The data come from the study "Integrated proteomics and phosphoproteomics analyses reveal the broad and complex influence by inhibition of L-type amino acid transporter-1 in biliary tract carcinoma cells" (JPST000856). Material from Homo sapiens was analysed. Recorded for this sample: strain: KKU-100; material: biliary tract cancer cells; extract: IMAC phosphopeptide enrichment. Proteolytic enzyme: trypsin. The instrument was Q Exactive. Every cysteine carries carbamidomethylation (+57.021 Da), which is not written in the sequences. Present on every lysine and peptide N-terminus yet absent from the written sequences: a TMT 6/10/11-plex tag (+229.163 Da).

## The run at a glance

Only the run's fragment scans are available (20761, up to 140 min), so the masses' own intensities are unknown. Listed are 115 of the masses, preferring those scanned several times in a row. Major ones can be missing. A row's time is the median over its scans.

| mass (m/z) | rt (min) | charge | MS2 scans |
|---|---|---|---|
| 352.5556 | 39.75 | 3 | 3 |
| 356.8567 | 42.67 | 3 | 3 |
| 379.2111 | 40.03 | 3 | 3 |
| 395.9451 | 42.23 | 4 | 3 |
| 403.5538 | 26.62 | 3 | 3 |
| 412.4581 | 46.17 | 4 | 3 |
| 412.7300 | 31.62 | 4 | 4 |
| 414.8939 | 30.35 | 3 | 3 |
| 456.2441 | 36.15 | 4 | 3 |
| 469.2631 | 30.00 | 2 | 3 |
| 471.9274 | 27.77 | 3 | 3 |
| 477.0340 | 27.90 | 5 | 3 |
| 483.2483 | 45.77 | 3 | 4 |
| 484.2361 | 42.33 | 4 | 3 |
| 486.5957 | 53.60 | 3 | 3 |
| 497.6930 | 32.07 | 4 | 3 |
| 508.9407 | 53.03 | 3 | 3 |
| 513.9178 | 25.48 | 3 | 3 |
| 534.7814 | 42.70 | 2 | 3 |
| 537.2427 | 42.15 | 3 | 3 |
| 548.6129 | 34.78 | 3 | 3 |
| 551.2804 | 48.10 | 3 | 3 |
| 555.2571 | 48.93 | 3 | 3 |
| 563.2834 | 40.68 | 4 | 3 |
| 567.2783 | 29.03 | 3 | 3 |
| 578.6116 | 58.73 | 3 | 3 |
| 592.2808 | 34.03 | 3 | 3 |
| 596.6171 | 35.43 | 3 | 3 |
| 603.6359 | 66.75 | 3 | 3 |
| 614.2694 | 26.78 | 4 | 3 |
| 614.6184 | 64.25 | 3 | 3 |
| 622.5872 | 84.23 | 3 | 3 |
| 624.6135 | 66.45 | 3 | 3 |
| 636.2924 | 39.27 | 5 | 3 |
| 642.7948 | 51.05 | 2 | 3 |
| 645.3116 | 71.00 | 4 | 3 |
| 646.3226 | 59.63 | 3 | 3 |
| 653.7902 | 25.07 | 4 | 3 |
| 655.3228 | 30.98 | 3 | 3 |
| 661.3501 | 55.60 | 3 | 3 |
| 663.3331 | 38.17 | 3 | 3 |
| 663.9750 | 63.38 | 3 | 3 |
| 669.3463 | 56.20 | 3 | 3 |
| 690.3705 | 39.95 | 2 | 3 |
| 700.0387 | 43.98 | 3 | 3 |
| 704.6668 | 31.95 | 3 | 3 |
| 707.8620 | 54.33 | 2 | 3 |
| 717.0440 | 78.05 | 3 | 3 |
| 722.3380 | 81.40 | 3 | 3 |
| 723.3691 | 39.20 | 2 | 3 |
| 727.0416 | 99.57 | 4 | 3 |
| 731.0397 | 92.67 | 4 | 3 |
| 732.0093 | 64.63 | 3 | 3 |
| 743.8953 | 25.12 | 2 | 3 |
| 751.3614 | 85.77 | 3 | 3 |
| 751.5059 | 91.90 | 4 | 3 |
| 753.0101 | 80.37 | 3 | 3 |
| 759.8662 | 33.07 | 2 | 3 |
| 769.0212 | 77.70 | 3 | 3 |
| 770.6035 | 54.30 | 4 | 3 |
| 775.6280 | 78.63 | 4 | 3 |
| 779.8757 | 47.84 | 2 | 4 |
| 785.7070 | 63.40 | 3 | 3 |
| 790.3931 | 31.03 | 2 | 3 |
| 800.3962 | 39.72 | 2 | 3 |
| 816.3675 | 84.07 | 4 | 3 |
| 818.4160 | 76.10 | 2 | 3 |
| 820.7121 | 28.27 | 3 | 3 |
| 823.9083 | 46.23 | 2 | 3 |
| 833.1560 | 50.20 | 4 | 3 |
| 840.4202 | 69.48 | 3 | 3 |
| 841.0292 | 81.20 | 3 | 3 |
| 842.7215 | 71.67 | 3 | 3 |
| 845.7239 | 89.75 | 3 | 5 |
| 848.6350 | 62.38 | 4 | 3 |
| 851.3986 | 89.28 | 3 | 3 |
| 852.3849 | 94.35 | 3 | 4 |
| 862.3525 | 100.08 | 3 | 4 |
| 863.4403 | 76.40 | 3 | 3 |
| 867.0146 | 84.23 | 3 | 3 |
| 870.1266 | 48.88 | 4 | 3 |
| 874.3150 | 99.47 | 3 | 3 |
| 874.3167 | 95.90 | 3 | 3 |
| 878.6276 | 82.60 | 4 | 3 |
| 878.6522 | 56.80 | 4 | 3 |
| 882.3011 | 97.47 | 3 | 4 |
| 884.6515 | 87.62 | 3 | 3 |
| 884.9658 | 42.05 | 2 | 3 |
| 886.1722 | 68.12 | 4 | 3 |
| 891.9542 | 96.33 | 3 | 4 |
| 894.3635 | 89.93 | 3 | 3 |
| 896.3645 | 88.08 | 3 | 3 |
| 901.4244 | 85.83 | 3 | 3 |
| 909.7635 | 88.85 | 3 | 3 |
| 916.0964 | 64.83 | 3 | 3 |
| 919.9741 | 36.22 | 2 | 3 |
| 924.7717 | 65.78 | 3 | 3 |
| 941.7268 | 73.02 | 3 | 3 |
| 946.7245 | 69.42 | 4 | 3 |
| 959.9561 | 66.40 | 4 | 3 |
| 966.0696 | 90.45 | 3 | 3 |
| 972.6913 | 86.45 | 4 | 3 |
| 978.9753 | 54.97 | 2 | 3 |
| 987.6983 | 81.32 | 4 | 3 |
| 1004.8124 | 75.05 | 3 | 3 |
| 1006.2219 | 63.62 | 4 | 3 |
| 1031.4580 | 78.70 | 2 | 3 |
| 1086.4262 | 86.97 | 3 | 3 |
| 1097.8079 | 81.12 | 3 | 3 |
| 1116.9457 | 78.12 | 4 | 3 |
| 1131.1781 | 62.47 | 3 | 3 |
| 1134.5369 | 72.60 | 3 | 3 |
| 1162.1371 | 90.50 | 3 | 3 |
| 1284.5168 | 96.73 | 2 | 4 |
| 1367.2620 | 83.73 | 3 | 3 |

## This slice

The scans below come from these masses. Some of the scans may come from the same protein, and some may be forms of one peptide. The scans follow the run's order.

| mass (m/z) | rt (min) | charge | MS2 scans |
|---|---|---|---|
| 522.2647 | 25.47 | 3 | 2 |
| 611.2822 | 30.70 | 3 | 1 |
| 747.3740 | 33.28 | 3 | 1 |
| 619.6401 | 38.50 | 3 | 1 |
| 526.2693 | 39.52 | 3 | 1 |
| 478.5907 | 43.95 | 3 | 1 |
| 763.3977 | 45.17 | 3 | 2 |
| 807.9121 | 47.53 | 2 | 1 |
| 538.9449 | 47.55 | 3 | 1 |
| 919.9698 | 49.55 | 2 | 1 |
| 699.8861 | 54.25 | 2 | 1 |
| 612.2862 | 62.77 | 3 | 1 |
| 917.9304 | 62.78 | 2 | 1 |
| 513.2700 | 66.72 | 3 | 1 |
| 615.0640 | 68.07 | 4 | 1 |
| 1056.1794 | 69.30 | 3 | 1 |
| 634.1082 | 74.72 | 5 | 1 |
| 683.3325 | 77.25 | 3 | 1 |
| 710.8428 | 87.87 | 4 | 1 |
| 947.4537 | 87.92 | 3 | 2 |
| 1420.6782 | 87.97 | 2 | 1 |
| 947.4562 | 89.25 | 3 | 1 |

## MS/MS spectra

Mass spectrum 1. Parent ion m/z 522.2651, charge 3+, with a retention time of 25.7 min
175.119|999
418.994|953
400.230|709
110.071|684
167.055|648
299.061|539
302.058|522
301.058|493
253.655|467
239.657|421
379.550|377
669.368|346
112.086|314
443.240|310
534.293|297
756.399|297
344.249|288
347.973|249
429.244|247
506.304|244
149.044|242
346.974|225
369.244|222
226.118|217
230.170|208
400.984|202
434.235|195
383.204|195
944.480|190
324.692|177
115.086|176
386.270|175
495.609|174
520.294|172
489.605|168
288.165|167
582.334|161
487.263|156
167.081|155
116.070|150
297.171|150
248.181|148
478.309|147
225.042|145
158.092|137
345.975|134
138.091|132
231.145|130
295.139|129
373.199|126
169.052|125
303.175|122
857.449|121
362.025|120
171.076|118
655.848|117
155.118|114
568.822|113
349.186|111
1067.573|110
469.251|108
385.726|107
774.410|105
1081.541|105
Fragment annotation: 175.119 y1, 400.230 y3, 110.071 Imm-H, 253.655 b2-NH3(2+), 669.368 y6-H3PO4, 112.086 Imm-R-NH3, 443.240 b6(2+), 534.293 b8-H3PO4(2+), 756.399 y7-H3PO4, 506.304 b2-NH3, 230.170 cleaved tag, 434.235 b6-H2O(2+), 383.204 y3-NH3, 944.480 y9-H3PO4, 386.270 b1, 489.605 precursor-H3PO4(3+), 582.334 y5-H3PO4, 297.171 b3-NH3(2+), 158.092 y1-NH3, 303.175 y2, 857.449 y8-H3PO4, 1067.573 b8-H3PO4, 469.251 y4-H3PO4, 1081.541 y10-H3PO4
First choice: RHSTSSLS(+79.97)PQR - very likely, 95%; else RHSTSS(+79.97)LSPQR - long shot, 5%
Same sequence; the site is what is uncertain.
Protein: Histone-lysine N-methyltransferase 2A (KMT2A, Q03164)

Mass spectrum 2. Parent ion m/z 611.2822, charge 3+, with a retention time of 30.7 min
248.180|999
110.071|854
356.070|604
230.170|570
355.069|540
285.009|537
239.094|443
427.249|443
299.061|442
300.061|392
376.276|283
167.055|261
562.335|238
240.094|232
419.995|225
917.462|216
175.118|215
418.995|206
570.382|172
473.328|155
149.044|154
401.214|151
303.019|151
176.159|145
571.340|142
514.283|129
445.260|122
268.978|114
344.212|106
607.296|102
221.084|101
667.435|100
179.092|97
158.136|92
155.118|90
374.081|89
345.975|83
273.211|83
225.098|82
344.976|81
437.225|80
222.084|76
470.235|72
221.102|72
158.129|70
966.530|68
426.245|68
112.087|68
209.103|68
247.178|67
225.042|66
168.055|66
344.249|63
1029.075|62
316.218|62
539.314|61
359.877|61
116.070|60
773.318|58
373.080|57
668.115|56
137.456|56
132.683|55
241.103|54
Fragment annotation: no assignments
First choice: unknown

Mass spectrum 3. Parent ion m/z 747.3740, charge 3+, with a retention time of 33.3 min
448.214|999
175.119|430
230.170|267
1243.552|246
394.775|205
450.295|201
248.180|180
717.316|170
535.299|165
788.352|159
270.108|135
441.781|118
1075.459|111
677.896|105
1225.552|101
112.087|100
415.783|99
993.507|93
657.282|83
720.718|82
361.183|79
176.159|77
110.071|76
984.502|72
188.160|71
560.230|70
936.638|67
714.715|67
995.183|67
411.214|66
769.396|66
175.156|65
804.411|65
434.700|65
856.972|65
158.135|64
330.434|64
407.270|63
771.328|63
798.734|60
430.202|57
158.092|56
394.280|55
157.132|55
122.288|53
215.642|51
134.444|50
Fragment annotation: 448.214 y4, 175.119 y1, 230.170 cleaved tag, 1243.552 y13, 450.295 b4-H3PO4(2+), 717.316 y7, 788.352 y8, 270.108 int. PGD, 1075.459 y11, 677.896 b9-H3PO4(2+), 1225.552 y13-H2O, 112.087 Imm-R-NH3, 415.783 b3(2+), 361.183 y3, 714.715 precursor-H3PO4(3+), 407.270 b3-NH3(2+), 771.328 y8-NH3, 430.202 y4-H2O, 158.092 y1-NH3
First choice: KSRS(+79.97)PASAEAPGDSGER - near certain, 98%
Protein: Zinc finger protein 511 (ZNF511, Q8NB15)

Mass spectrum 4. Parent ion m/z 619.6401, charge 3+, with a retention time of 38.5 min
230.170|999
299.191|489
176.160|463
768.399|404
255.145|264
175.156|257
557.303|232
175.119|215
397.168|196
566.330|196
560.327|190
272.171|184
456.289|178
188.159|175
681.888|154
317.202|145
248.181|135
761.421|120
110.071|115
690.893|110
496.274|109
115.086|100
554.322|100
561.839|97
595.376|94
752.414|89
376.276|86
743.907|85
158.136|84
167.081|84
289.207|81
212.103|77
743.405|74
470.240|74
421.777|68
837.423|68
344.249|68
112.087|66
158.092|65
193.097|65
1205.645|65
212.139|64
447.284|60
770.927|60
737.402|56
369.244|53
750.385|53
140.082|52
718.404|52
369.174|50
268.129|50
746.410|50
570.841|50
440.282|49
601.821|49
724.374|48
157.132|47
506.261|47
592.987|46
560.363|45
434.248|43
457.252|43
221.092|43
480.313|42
Fragment annotation: 230.170 cleaved tag, 768.399 y7, 255.145 y2-NH3, 557.303 y5, 175.119 y1, 397.168 b1, 272.171 y2, 681.888 y11-H3PO4(2+), 496.274 b5-H3PO4(2+), 837.423 y8-H3PO4, 112.087 Imm-R-NH3, 158.092 y1-NH3, 750.385 y7-H2O, 369.174 a1, 601.821 b7-H3PO4(2+)
First choice: S(+79.97)PAKS(+79.97)PNPSTPR - near certain, 99%
Protein: Ribosomal L1 domain-containing protein 1 (RSL1D1, O76021)

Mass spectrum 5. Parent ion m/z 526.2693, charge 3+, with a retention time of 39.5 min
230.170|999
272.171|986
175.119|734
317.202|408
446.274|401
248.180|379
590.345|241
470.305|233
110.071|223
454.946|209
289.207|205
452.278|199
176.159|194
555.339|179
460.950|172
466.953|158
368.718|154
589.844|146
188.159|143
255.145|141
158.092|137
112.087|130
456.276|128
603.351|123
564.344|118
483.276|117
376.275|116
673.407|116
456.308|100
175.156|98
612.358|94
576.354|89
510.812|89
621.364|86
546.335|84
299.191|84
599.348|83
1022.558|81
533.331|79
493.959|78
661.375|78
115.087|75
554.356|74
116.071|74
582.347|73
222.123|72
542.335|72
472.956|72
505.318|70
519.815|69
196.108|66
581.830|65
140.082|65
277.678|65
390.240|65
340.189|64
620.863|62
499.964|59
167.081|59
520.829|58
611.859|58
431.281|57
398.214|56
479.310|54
Fragment annotation: 230.170 cleaved tag, 272.171 y2, 175.119 y1, 317.202 b1, 470.305 b5-H3PO4(2+), 289.207 a1, 255.145 y2-NH3, 158.092 y1-NH3, 112.087 Imm-R-NH3, 483.276 b3-H3PO4, 582.347 b4-H3PO4, 520.829 b6-H3PO4(2+)
First choice: SPS(+79.97)VKTS(+79.97)PR - likely, 70%; else SPSVKT(+79.97)S(+79.97)PR - long shot, 20%; else S(+79.97)PSVKTS(+79.97)PR - long shot, 5%
Same sequence; the site is what is uncertain.
Protein: Histone-lysine N-methyltransferase 2A (KMT2A, Q03164)

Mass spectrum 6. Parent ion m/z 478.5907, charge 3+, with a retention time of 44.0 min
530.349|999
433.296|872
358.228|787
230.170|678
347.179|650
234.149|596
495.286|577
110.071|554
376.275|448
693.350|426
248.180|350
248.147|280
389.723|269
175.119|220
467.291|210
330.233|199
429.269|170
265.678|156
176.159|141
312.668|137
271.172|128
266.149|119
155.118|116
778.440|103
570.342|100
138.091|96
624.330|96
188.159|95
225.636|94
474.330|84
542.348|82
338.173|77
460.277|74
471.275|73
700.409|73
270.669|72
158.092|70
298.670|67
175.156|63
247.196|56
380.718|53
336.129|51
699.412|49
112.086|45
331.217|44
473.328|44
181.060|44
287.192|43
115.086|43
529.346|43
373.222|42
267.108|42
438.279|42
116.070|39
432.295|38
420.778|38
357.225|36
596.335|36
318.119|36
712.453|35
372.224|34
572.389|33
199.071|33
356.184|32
Fragment annotation: 530.349 y3, 433.296 y2, 358.228 b1, 230.170 cleaved tag, 347.179 b4-H3PO4(2+), 495.286 b2, 110.071 Imm-H, 376.275 y1, 693.350 b4-H3PO4, 248.147 b2(2+), 467.291 a2, 330.233 a1, 265.678 y3(2+), 312.668 b3(2+), 624.330 b3, 267.108 int. HE, 596.335 a3, 712.453 y5-H3PO4
First choice: QHES(+79.97)IPGK - near certain, 99%
Protein: Immortalization up-regulated protein (IMUP, Q9GZP8)

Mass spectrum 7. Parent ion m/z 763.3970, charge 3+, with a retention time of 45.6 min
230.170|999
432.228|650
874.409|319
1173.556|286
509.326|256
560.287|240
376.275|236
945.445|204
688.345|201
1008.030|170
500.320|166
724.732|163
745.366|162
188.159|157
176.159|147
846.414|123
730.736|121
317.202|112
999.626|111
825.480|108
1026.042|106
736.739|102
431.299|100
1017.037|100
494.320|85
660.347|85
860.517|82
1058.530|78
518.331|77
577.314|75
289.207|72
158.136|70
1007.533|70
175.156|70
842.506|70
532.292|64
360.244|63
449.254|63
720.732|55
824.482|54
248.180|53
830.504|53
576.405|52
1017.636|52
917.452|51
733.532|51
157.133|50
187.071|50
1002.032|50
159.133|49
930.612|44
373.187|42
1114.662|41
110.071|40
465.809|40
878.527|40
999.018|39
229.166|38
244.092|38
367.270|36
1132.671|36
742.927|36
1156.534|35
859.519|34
Fragment annotation: 230.170 cleaved tag, 432.228 b2, 874.409 b6, 1173.556 b9, 509.326 y5-H3PO4(2+), 560.287 b3, 376.275 y1, 945.445 b7, 688.345 b4, 745.366 b5, 846.414 a6, 730.736 precursor-H3PO4(3+), 317.202 b1, 431.299 y3(2+), 660.347 a4, 1058.530 b8, 289.207 a1, 532.292 a3, 1017.636 y5-H3PO4, 917.452 a7, 733.532 y2, 187.071 int. GE, 930.612 y4-H3PO4, 465.809 y4-H3PO4(2+), 244.092 int. DQ, 367.270 y2(2+), 1132.671 y6-H3PO4, 1156.534 b9-NH3
First choice: SDQQGEALDSS(+79.97)QKK - near certain, 98%
Protein: Leucine-rich repeat flightless-interacting protein 1 (LRRFIP1, Q32MZ4)

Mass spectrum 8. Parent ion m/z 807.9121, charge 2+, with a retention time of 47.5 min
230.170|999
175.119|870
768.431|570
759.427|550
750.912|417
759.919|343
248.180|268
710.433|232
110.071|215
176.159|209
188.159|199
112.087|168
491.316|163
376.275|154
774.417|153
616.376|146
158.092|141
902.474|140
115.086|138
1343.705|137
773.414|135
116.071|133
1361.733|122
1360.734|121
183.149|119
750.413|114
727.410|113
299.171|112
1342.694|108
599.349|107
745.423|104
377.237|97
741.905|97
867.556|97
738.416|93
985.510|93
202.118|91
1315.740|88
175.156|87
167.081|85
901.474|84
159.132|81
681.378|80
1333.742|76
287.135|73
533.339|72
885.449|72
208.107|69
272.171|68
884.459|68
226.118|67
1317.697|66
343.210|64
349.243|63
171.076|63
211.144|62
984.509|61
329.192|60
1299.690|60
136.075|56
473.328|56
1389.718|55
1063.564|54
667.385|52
Fragment annotation: 230.170 cleaved tag, 175.119 y1, 112.087 Imm-R-NH3, 616.376 b3-H3PO4, 158.092 y1-NH3, 773.414 y7, 377.237 b1, 901.474 y8, 287.135 y2-NH3, 533.339 b2, 349.243 a1, 984.509 y9-H3PO4
First choice: FRT(+79.97)QPITSAER - near certain, 98%
Protein: Supervillin (SVIL, O95425)

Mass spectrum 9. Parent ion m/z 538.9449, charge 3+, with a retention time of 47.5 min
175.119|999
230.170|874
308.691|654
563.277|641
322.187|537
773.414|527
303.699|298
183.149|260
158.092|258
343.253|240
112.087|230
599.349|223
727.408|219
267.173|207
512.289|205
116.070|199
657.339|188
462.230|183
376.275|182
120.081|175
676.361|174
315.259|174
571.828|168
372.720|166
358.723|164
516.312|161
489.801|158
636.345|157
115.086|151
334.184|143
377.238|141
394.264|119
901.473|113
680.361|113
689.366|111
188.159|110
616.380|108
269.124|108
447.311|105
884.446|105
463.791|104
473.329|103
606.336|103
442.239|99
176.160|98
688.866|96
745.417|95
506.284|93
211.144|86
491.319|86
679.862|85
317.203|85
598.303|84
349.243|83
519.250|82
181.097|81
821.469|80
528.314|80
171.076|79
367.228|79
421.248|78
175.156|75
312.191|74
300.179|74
Same neutral mass as scan 8, in a different charge state and at about the same time. Recurring here: scan 8's b1, y1, y7 and y8.
Fragment annotation: 175.119 y1, 230.170 cleaved tag, 308.691 b3-H3PO4(2+), 563.277 y5, 773.414 y7, 183.149 int. PI-CO, 158.092 y1-NH3, 112.087 Imm-R-NH3, 267.173 b2(2+), 462.230 y4, 120.081 Imm-F, 676.361 y6, 571.828 b8-H3PO4(2+), 372.720 b4-H3PO4(2+), 516.312 b2-NH3, 377.238 b1, 901.473 y8, 616.380 b3-H3PO4, 884.446 y8-NH3, 442.239 y8-H2O(2+), 506.284 precursor-H3PO4(3+), 211.144 int. PI, 349.243 a1, 528.314 b7-H3PO4(2+), 421.248 b5-H3PO4(2+), 312.191 int. PIT
First choice: FRT(+79.97)QPITSAER - near certain, 99%
Protein: Supervillin (SVIL, O95425)

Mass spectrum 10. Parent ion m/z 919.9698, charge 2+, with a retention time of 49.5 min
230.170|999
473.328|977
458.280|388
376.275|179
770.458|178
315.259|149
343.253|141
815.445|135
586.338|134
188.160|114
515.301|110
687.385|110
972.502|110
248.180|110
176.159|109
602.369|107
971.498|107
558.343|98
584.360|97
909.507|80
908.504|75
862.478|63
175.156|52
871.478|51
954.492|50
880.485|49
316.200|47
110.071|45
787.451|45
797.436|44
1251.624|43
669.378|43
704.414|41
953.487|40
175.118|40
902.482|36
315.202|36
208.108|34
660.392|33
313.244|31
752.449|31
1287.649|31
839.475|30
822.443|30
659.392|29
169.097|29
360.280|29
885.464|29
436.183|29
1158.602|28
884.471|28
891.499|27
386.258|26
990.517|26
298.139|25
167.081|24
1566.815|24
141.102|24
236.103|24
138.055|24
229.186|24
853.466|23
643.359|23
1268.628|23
Fragment annotation: 230.170 cleaved tag, 473.328 y2, 458.280 b2, 376.275 y1, 770.458 y5, 315.259 a1, 343.253 b1, 815.445 b6, 586.338 b4, 515.301 b3, 687.385 b5, 972.502 b8-H3PO4 isotope, 602.369 y3, 971.498 b8-H3PO4, 558.343 a4, 584.360 y3-H2O, 787.451 a6, 797.436 b6-H2O, 669.378 b5-H2O, 902.482 b7, 752.449 y5-H2O, 839.475 y6-H3PO4, 659.392 a5, 169.097 int. PA, 884.471 b7-H2O, 298.139 int. PAE, 141.102 int. PA-CO, 1268.628 b11-H3PO4
First choice: IDGATQSS(+79.97)PAEPK - near certain, 99%
Protein: Leucine-rich repeat flightless-interacting protein 1 (LRRFIP1, Q32MZ4)

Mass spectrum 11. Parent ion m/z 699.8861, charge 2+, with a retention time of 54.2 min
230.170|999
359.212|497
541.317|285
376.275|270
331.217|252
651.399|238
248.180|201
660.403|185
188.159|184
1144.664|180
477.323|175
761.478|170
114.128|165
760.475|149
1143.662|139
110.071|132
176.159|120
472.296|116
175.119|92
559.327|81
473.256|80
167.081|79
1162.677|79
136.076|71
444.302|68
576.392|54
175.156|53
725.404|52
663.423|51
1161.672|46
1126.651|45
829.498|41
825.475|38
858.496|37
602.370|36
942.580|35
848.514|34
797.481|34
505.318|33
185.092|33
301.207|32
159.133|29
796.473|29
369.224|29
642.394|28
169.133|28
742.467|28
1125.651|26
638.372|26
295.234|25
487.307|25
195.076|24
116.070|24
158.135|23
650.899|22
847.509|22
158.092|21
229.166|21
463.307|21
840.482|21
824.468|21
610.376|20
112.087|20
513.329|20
Fragment annotation: 230.170 cleaved tag, 359.212 b1, 541.317 b3-H3PO4, 376.275 y1, 331.217 a1, 477.323 y2, 760.475 y5, 472.296 b2, 444.302 a2, 576.392 y3, 725.404 b5-H3PO4, 663.423 y4, 829.498 y6-H3PO4, 942.580 y7-H3PO4, 742.467 y5-H2O, 638.372 b4-H3PO4, 650.899 precursor-H3PO4(2+), 824.468 b6-H3PO4
First choice: EIS(+79.97)PSVTK - near certain, 99%
Protein: RING1 and YY1-binding protein (RYBP, Q8N488)

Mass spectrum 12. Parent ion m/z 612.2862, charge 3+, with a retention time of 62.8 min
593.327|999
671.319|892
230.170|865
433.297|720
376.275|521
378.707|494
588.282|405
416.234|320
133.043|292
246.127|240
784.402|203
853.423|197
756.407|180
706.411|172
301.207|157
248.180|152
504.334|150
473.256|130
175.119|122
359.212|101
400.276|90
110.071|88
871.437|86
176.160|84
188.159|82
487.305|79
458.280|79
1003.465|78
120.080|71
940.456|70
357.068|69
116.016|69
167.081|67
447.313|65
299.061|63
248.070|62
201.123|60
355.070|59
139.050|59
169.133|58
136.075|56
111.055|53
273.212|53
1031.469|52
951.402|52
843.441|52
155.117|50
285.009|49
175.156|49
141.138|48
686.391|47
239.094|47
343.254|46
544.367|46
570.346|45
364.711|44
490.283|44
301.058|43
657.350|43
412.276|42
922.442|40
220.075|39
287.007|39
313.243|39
Fragment annotation: 593.327 y3, 671.319 b5-H3PO4, 230.170 cleaved tag, 433.297 y2, 376.275 y1, 588.282 b4, 416.234 b2, 133.043 Imm-C(cam), 784.402 b6-H3PO4, 706.411 y4, 301.207 b1, 473.256 b3, 871.437 b7-H3PO4, 248.070 int. SC, 201.123 int. LS, 273.212 a1, 1031.469 b8-H3PO4, 951.402 b7-H2O, 220.075 int. SC-CO
First choice: ADGDT(+79.97)LSCICGK - very likely, 90%; else ADGDTLS(+79.97)CICGK - long shot, 5%
Same sequence; the site is what is uncertain.
Protein: Inositol 1,4,5-trisphosphate receptor-interacting protein (ITPRIP, Q8IWB1)

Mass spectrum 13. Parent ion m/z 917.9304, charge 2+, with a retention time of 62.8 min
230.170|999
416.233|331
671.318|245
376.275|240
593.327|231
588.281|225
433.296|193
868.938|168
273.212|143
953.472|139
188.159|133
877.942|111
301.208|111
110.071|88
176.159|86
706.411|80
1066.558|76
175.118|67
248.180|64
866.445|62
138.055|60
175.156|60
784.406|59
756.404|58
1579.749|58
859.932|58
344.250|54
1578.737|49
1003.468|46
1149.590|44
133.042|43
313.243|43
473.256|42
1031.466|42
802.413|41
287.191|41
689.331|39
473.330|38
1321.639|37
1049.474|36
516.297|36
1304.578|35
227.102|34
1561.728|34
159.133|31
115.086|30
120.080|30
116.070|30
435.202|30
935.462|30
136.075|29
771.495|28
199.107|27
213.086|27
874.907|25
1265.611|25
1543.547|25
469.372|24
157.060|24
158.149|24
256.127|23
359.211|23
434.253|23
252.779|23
Same neutral mass as scan 12, in a different charge state and at about the same time. Shared peaks include that scan's b1, b2, b3, b4, y1, y2, y3 and y4.
Fragment annotation: 230.170 cleaved tag, 416.233 b2, 671.318 b5-H3PO4, 376.275 y1, 593.327 y3, 588.281 b4, 433.296 y2, 868.938 precursor-H3PO4(2+), 273.212 a1, 953.472 y6, 301.208 b1, 706.411 y4, 1066.558 y7, 866.445 y5, 784.406 b6-H3PO4, 1149.590 y8-H3PO4, 133.042 Imm-C(cam), 473.256 b3, 1031.466 b8-H3PO4, 1321.639 y10-H3PO4, 1304.578 b10-H3PO4, 935.462 y6-H2O
First choice: ADGDT(+79.97)LSCICGK - likely, 70%; else ADGDTLS(+79.97)CICGK - long shot, 30%
Same sequence; the site is what is uncertain.
Protein: Inositol 1,4,5-trisphosphate receptor-interacting protein (ITPRIP, Q8IWB1)

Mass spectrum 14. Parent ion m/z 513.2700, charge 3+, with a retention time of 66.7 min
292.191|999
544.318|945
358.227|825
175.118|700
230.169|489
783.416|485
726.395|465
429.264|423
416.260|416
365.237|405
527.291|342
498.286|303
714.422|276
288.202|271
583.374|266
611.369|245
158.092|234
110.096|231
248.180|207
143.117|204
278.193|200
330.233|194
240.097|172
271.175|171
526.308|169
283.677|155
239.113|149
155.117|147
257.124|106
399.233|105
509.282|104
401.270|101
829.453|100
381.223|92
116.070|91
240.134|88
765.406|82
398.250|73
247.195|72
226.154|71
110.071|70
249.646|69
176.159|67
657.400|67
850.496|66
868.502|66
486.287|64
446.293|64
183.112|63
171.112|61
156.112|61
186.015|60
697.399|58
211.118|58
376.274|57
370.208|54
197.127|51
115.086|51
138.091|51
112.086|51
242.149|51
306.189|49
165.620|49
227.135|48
Fragment annotation: 544.318 y4, 358.227 b1, 175.118 y1, 230.169 cleaved tag, 783.416 b6-H3PO4, 726.395 b5-H3PO4, 429.264 b2, 416.260 y3, 527.291 y4-NH3, 498.286 b3-H3PO4, 714.422 y6, 288.202 y2, 611.369 b4-H3PO4, 158.092 y1-NH3, 143.117 int. GL-CO, 330.233 a1, 271.175 y2-NH3, 526.308 y4-H2O, 257.124 int. QQ, 399.233 y3-NH3, 401.270 a2, 829.453 y7, 398.250 y3-H2O, 657.400 y5, 171.112 int. GL, 697.399 y6-NH3, 370.208 int. LQQ, 112.086 Imm-R-NH3, 242.149 int. LQ
First choice: QAS(+79.97)LDGLQQLR - near certain, 99%
Protein: TBC1 domain family member 25 (TBC1D25, Q3MII6)

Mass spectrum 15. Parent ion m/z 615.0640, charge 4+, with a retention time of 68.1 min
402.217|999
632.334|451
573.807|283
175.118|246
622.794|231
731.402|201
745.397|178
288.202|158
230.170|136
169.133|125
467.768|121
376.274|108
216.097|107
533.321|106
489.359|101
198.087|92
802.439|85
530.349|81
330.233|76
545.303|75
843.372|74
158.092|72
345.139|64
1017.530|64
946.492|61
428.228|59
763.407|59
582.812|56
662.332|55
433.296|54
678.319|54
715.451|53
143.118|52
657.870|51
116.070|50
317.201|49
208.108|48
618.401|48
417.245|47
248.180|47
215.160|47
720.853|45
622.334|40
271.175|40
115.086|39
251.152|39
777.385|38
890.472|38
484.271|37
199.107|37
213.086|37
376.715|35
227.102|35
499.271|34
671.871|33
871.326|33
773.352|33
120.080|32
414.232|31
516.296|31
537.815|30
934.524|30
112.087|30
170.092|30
Fragment annotation: 402.217 b2, 632.334 y5, 573.807 b9-H3PO4(2+), 175.118 y1, 622.794 b9(2+), 731.402 y6, 288.202 y2, 230.170 cleaved tag, 467.768 b7-H3PO4(2+), 216.097 int. SQ, 198.087 int. SQ-H2O, 802.439 y7, 545.303 y4, 158.092 y1-NH3, 345.139 int. SQE, 1017.530 y10, 946.492 y9, 417.245 y3, 720.853 b11(2+), 622.334 b10-H3PO4(2+), 271.175 y2-NH3, 213.086 int. DP, 376.715 b5(2+), 499.271 b3, 671.871 b11-H3PO4(2+), 516.296 b8-H3PO4(2+), 934.524 b7-H3PO4, 112.087 Imm-R-NH3
First choice: GDPPRLS(+79.97)PDPVAGSAVSQELR - near certain, 99%
Protein: Telomerase Cajal body protein 1 (WRAP53, Q9BUR4)

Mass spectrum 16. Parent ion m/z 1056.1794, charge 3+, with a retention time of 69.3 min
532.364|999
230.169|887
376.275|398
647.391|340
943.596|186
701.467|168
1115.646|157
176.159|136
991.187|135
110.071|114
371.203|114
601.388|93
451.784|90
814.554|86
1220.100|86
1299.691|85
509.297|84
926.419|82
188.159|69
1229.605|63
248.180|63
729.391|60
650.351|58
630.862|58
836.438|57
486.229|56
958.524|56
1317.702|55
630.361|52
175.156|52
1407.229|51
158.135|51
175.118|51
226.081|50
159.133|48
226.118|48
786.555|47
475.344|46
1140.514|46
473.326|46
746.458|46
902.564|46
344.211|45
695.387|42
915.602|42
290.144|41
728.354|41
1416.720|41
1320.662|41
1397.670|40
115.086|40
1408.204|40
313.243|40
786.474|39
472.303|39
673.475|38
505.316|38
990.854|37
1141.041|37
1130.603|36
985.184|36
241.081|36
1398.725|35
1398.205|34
Fragment annotation: 532.364 y3, 230.169 cleaved tag, 376.275 y1, 647.391 y4, 943.596 b4, 701.467 b2, 1115.646 b6, 371.203 int. DRV, 451.784 y6(2+), 814.554 b3, 1299.691 b8-H3PO4, 509.297 y7(2+), 729.391 y11-H3PO4(2+), 650.351 b8-H3PO4(2+), 630.862 y9(2+) isotope, 836.438 y13-H3PO4(2+), 486.229 int. DRVD, 630.361 y9(2+), 786.555 a3, 475.344 y2, 746.458 y5, 902.564 y6, 344.211 b1, 915.602 a4, 1397.670 b8, 472.303 b4(2+), 673.475 a2
First choice: NKLEGDS(+79.97)DVDS(+79.97)ELEDRVDGVK - near certain, 99%
Protein: Unconventional myosin-XVIIIa (MYO18A, Q92614)

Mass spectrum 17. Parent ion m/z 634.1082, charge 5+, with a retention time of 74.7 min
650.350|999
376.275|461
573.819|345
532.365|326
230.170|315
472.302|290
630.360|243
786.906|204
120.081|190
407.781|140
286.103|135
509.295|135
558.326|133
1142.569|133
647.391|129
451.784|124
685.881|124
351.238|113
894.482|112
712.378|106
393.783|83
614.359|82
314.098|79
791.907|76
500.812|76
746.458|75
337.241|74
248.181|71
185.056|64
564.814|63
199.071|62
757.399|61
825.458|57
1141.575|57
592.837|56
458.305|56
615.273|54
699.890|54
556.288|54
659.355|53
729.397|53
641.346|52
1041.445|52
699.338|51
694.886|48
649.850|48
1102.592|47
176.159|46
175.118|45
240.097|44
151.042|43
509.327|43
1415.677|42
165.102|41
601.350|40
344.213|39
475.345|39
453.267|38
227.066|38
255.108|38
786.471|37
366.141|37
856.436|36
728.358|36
Same neutral mass as scan 16, at another charge, but 5 min later. Recurring here: that scan's y1, y2, y3, y4, y5, y6(2+), y7(2+) and y9(2+).
Fragment annotation: 650.350 b8-H3PO4(2+), 376.275 y1, 573.819 y8(2+), 532.365 y3, 230.170 cleaved tag, 472.302 b4(2+), 630.360 y9(2+), 786.906 y12-H3PO4(2+), 407.781 b3(2+), 509.295 y7(2+), 558.326 b6(2+), 647.391 y4, 451.784 y6(2+), 685.881 y10-H2O(2+), 351.238 b2(2+), 500.812 b5(2+), 746.458 y5, 564.814 y8-H2O(2+), 757.399 b10-H3PO4(2+), 592.837 b7-H3PO4(2+), 699.890 b9-H3PO4(2+), 729.397 y11-H3PO4(2+), 699.338 b8(2+), 694.886 y10(2+), 344.213 b1, 475.345 y2
First choice: NKLEGDS(+79.97)DVDS(+79.97)ELEDRVDGVK - near certain, 99%
Protein: Unconventional myosin-XVIIIa (MYO18A, Q92614)

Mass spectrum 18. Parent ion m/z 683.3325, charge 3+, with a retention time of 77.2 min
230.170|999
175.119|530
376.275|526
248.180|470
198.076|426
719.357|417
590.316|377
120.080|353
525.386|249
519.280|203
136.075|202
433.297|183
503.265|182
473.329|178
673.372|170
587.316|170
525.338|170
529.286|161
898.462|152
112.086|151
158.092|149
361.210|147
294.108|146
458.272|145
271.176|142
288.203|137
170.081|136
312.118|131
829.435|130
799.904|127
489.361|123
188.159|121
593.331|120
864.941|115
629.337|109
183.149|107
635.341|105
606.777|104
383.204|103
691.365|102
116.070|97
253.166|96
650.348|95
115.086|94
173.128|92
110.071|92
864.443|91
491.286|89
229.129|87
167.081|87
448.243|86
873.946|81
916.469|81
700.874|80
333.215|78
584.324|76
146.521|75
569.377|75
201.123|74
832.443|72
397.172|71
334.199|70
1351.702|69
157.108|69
Fragment annotation: 230.170 cleaved tag, 175.119 y1, 719.357 b5, 590.316 b4, 519.280 b3, 587.316 y5-CH4SO, 529.286 b8-H3PO4(2+), 112.086 Imm-R-NH3, 158.092 y1-NH3, 361.210 b1, 458.272 y4-CH4SO, 271.176 y2-NH3, 288.203 y2, 829.435 y7-CH4SO, 691.365 a5, 650.348 b10-H3PO4(2+), 491.286 a3, 448.243 b2, 333.215 a1, 832.443 b6, 157.108 y1-H2O
First choice: MSAAELRS(+79.97)LEEM(+15.99)SLR - near certain, 98%
Protein: Unconventional myosin-XVIIIa (MYO18A, Q92614)

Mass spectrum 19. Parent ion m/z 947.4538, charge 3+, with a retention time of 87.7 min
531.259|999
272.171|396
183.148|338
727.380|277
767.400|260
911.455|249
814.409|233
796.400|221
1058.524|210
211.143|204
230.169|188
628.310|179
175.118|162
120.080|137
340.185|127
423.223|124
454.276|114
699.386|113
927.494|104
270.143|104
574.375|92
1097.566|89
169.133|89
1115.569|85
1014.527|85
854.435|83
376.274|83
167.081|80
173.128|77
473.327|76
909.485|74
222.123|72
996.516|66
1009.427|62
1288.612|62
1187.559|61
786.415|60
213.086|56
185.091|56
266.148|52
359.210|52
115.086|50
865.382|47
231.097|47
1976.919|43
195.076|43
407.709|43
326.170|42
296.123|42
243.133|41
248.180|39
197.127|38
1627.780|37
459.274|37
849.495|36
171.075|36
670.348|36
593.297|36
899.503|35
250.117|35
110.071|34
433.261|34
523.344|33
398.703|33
Fragment annotation: 531.259 b3, 272.171 y2, 183.148 int. PL-CO, 727.380 b5, 767.400 y7-H3PO4, 911.455 y9-H3PO4, 814.409 b6, 796.400 b6-H2O, 1058.524 y10-H3PO4, 211.143 int. PL, 230.169 cleaved tag, 628.310 b4, 175.118 y1, 120.080 Imm-F, 340.185 int. PLE, 454.276 y4-H3PO4, 699.386 a5, 927.494 b7, 1097.566 b9-H2O, 169.133 int. PV-CO, 1115.569 b9, 1014.527 b8, 854.435 y8-H3PO4, 167.081 int. SP-H2O, 909.485 b7-H2O, 996.516 b8-H2O, 1009.427 y9, 1288.612 y12-H3PO4, 1187.559 y11-H3PO4, 786.415 a6, 213.086 int. DP, 185.091 int. SP, 359.210 b1, 865.382 y7, 231.097 int. ET, 243.133 int. LE, 197.127 int. PV, 1627.780 y15-H3PO4, 670.348 y6-H3PO4, 899.503 a7
First choice: EGDPVSLSTPLETEFGSPSELS(+79.97)PR - near certain, 98%
Protein: Telomerase Cajal body protein 1 (WRAP53, Q9BUR4)

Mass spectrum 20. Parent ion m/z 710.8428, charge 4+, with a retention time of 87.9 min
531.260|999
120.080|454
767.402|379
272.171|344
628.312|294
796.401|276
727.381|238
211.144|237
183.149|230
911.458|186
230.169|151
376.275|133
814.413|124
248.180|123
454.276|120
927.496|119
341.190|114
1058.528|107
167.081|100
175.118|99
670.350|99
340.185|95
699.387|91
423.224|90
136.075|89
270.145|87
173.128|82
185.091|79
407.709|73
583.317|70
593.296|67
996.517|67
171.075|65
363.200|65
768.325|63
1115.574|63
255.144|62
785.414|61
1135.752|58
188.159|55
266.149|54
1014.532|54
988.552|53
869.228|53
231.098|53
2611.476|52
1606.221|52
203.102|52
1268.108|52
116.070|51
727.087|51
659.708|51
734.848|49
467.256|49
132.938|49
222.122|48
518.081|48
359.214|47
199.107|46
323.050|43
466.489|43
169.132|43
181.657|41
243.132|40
The same neutral mass as scan 19, in a different charge state and at about the same time. The peaks in common include scan 19's b4, b5, b6, b7, b8, b9, y1 and y2.
Fragment annotation: 531.260 b3, 120.080 Imm-F, 767.402 y7-H3PO4, 272.171 y2, 628.312 b4, 796.401 b6-H2O, 727.381 b5, 211.144 int. PL, 183.149 int. PL-CO, 911.458 y9-H3PO4, 230.169 cleaved tag, 814.413 b6, 454.276 y4-H3PO4, 927.496 b7, 341.190 y3-H3PO4, 1058.528 y10-H3PO4, 167.081 int. SP-H2O, 175.118 y1, 670.350 y6-H3PO4, 340.185 int. PLE, 699.387 a5, 185.091 int. SP, 583.317 y5-H3PO4, 996.517 b8-H2O, 768.325 y6, 1115.574 b9, 255.144 y2-NH3, 1014.532 b8, 231.098 int. ET, 203.102 int. ET-CO, 359.214 b1, 199.107 int. TP, 243.132 int. LE
First choice: EGDPVSLSTPLETEFGSPSELS(+79.97)PR - near certain, 99%
Protein: Telomerase Cajal body protein 1 (WRAP53, Q9BUR4)

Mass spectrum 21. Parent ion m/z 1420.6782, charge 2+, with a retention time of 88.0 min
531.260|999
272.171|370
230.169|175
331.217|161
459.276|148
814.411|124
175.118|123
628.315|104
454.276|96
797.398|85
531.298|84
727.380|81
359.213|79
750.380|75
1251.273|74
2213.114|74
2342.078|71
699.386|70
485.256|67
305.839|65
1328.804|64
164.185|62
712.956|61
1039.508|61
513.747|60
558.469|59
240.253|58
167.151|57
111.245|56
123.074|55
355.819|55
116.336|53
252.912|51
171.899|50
Same neutral mass as scan 20, at another charge and at about the same time. The peaks in common include scan 20's b1, b3, b4, b5, b6, y1 and y2.
Fragment annotation: 531.260 b3, 272.171 y2, 230.169 cleaved tag, 331.217 a1, 814.411 b6, 175.118 y1, 628.315 b4, 454.276 y4-H3PO4, 727.380 b5, 359.213 b1, 699.386 a5
First choice: EGDPVSLSTPLETEFGSPSELS(+79.97)PR - very likely, 85%; else another sequence or form - long shot, 15%
Protein: Telomerase Cajal body protein 1 (WRAP53, Q9BUR4)

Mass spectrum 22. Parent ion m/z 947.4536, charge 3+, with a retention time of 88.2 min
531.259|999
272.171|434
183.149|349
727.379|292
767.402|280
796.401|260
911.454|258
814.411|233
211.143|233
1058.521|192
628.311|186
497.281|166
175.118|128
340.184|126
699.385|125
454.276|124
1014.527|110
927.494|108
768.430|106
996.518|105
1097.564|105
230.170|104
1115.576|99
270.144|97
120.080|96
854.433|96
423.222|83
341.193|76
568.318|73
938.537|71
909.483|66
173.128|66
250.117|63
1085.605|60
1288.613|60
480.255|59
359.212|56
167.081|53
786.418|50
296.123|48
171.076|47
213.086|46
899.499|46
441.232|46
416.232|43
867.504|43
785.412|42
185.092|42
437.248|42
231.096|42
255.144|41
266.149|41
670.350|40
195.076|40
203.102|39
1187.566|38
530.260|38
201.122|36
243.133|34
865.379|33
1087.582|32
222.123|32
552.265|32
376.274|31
Same precursor as scan 19. Recurring here: that scan's b5, b6, b7, b8, b9, y1, y2 and y7.
Fragment annotation: 531.259 b3, 272.171 y2, 183.149 int. PL-CO, 727.379 b5, 767.402 y7-H3PO4, 796.401 b6-H2O, 911.454 y9-H3PO4, 814.411 b6, 211.143 int. PL, 1058.521 y10-H3PO4, 628.311 b4, 175.118 y1, 340.184 int. PLE, 699.385 a5, 454.276 y4-H3PO4, 1014.527 b8, 927.494 b7, 996.518 b8-H2O, 1097.564 b9-H2O, 230.170 cleaved tag, 1115.576 b9, 120.080 Imm-F, 854.433 y8-H3PO4, 341.193 y3-H3PO4, 909.483 b7-H2O, 173.128 int. SL-CO, 1288.613 y12-H3PO4, 359.212 b1, 167.081 int. SP-H2O, 786.418 a6, 213.086 int. DP, 899.499 a7, 441.232 int. TPLE, 416.232 b2, 185.092 int. SP, 231.096 int. ET, 255.144 y2-NH3, 670.350 y6-H3PO4, 203.102 int. ET-CO, 1187.566 y11-H3PO4, 201.122 int. SL, 243.133 int. LE, 865.379 y7, 1087.582 a9
First choice: EGDPVSLSTPLETEFGSPSELS(+79.97)PR - near certain, 99%
Protein: Telomerase Cajal body protein 1 (WRAP53, Q9BUR4)

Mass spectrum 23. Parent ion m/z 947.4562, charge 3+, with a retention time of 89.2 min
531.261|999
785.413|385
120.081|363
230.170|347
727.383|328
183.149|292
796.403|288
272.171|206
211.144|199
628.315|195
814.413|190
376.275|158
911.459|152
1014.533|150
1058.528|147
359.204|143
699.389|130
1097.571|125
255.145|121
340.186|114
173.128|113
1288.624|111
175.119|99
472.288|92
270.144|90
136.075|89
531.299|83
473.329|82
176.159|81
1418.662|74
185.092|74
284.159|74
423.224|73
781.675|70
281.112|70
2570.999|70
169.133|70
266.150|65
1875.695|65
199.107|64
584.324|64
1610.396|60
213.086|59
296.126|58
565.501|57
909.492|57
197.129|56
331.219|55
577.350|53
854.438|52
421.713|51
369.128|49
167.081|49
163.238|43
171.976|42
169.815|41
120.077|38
The same neutral mass as scan 20, in a different charge state. A modification may sit on another residue here, which would move the fragments between the two sites. Shared peaks include scan 20's b3, b4, b5, b6, b8, y1 and y2.
Fragment annotation: 531.261 b3, 785.413 y7, 120.081 Imm-F, 230.170 cleaved tag, 727.383 b5, 183.149 int. PL-CO, 796.403 b6-H2O, 272.171 y2, 211.144 int. PL, 628.315 b4, 814.413 b6, 911.459 y9-H3PO4, 1014.533 b8, 1058.528 y10-H3PO4, 359.204 y3, 699.389 a5, 1097.571 b9-H2O, 255.145 y2-NH3, 340.186 int. PLE, 1288.624 y12-H3PO4, 175.119 y1, 472.288 y4, 185.092 int. PS, 284.159 int. PVS, 169.133 int. PV-CO, 266.150 int. PVS-H2O, 199.107 int. TP, 213.086 int. DP, 909.492 b7-H2O, 197.129 int. PV, 331.219 a1, 854.438 y8-H3PO4, 167.081 int. PS-H2O
First choice: EGDPVSLSTPLETEFGS(+79.97)PSELSPR - near certain, 99%
Protein: Telomerase Cajal body protein 1 (WRAP53, Q9BUR4)

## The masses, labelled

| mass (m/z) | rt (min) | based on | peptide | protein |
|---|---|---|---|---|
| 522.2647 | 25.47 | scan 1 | RHSTSSLS(+79.97)PQR (site uncertain) | KMT2A |
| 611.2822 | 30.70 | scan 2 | unlabelled | - |
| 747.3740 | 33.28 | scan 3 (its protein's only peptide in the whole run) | KSRS(+79.97)PASAEAPGDSGER | ZNF511 (rests on one peptide) |
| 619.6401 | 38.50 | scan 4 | S(+79.97)PAKS(+79.97)PNPSTPR | RSL1D1 |
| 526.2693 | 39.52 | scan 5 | SPS(+79.97)VKTS(+79.97)PR (site uncertain) | KMT2A |
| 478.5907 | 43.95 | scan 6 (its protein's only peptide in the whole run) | QHES(+79.97)IPGK | IMUP (rests on one peptide) |
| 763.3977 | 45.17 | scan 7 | SDQQGEALDSS(+79.97)QKK | LRRFIP1 |
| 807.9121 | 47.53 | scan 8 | FRT(+79.97)QPITSAER | SVIL |
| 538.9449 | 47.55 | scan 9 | FRT(+79.97)QPITSAER | SVIL |
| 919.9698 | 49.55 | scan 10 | IDGATQSS(+79.97)PAEPK | LRRFIP1 |
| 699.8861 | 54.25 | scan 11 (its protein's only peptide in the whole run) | EIS(+79.97)PSVTK | RYBP (rests on one peptide) |
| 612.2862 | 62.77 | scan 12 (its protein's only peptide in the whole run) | ADGDT(+79.97)LSCICGK (site uncertain) | ITPRIP (rests on one peptide) |
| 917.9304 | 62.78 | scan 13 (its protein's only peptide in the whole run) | ADGDT(+79.97)LSCICGK (site uncertain) | ITPRIP (rests on one peptide) |
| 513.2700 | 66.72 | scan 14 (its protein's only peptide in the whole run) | QAS(+79.97)LDGLQQLR | TBC1D25 (rests on one peptide) |
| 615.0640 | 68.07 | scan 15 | GDPPRLS(+79.97)PDPVAGSAVSQELR | WRAP53 |
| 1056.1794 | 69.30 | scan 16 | NKLEGDS(+79.97)DVDS(+79.97)ELEDRVDGVK | MYO18A |
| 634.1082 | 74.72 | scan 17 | NKLEGDS(+79.97)DVDS(+79.97)ELEDRVDGVK | MYO18A |
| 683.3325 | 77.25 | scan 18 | MSAAELRS(+79.97)LEEM(+15.99)SLR | MYO18A |
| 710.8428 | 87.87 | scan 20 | EGDPVSLSTPLETEFGSPSELS(+79.97)PR | WRAP53 |
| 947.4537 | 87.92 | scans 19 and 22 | EGDPVSLSTPLETEFGSPSELS(+79.97)PR | WRAP53 |
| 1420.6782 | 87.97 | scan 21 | EGDPVSLSTPLETEFGSPSELS(+79.97)PR | WRAP53 |
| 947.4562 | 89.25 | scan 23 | EGDPVSLSTPLETEFGS(+79.97)PSELSPR | WRAP53 |

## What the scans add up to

- Scans 1 and 5: 2 peptides of Histone-lysine N-methyltransferase 2A (KMT2A, Q03164). These scans cover residues 165-173 and 2194-2204 of its 3969 residues.
- Scans 7 and 10: 2 peptides of Leucine-rich repeat flightless-interacting protein 1 (LRRFIP1, Q32MZ4). These scans cover residues 555-568 and 707-719 of its 808 residues.
- Scans 15, 19, 20, 21, 22 and 23: 2 peptides of Telomerase Cajal body protein 1 (WRAP53, Q9BUR4). These scans cover residues 48-92 of its 548 residues.
- Scans 16, 17 and 18: 2 peptides of Unconventional myosin-XVIIIa (MYO18A, Q92614). These scans cover residues 28-42 and 1964-1984 of its 2054 residues.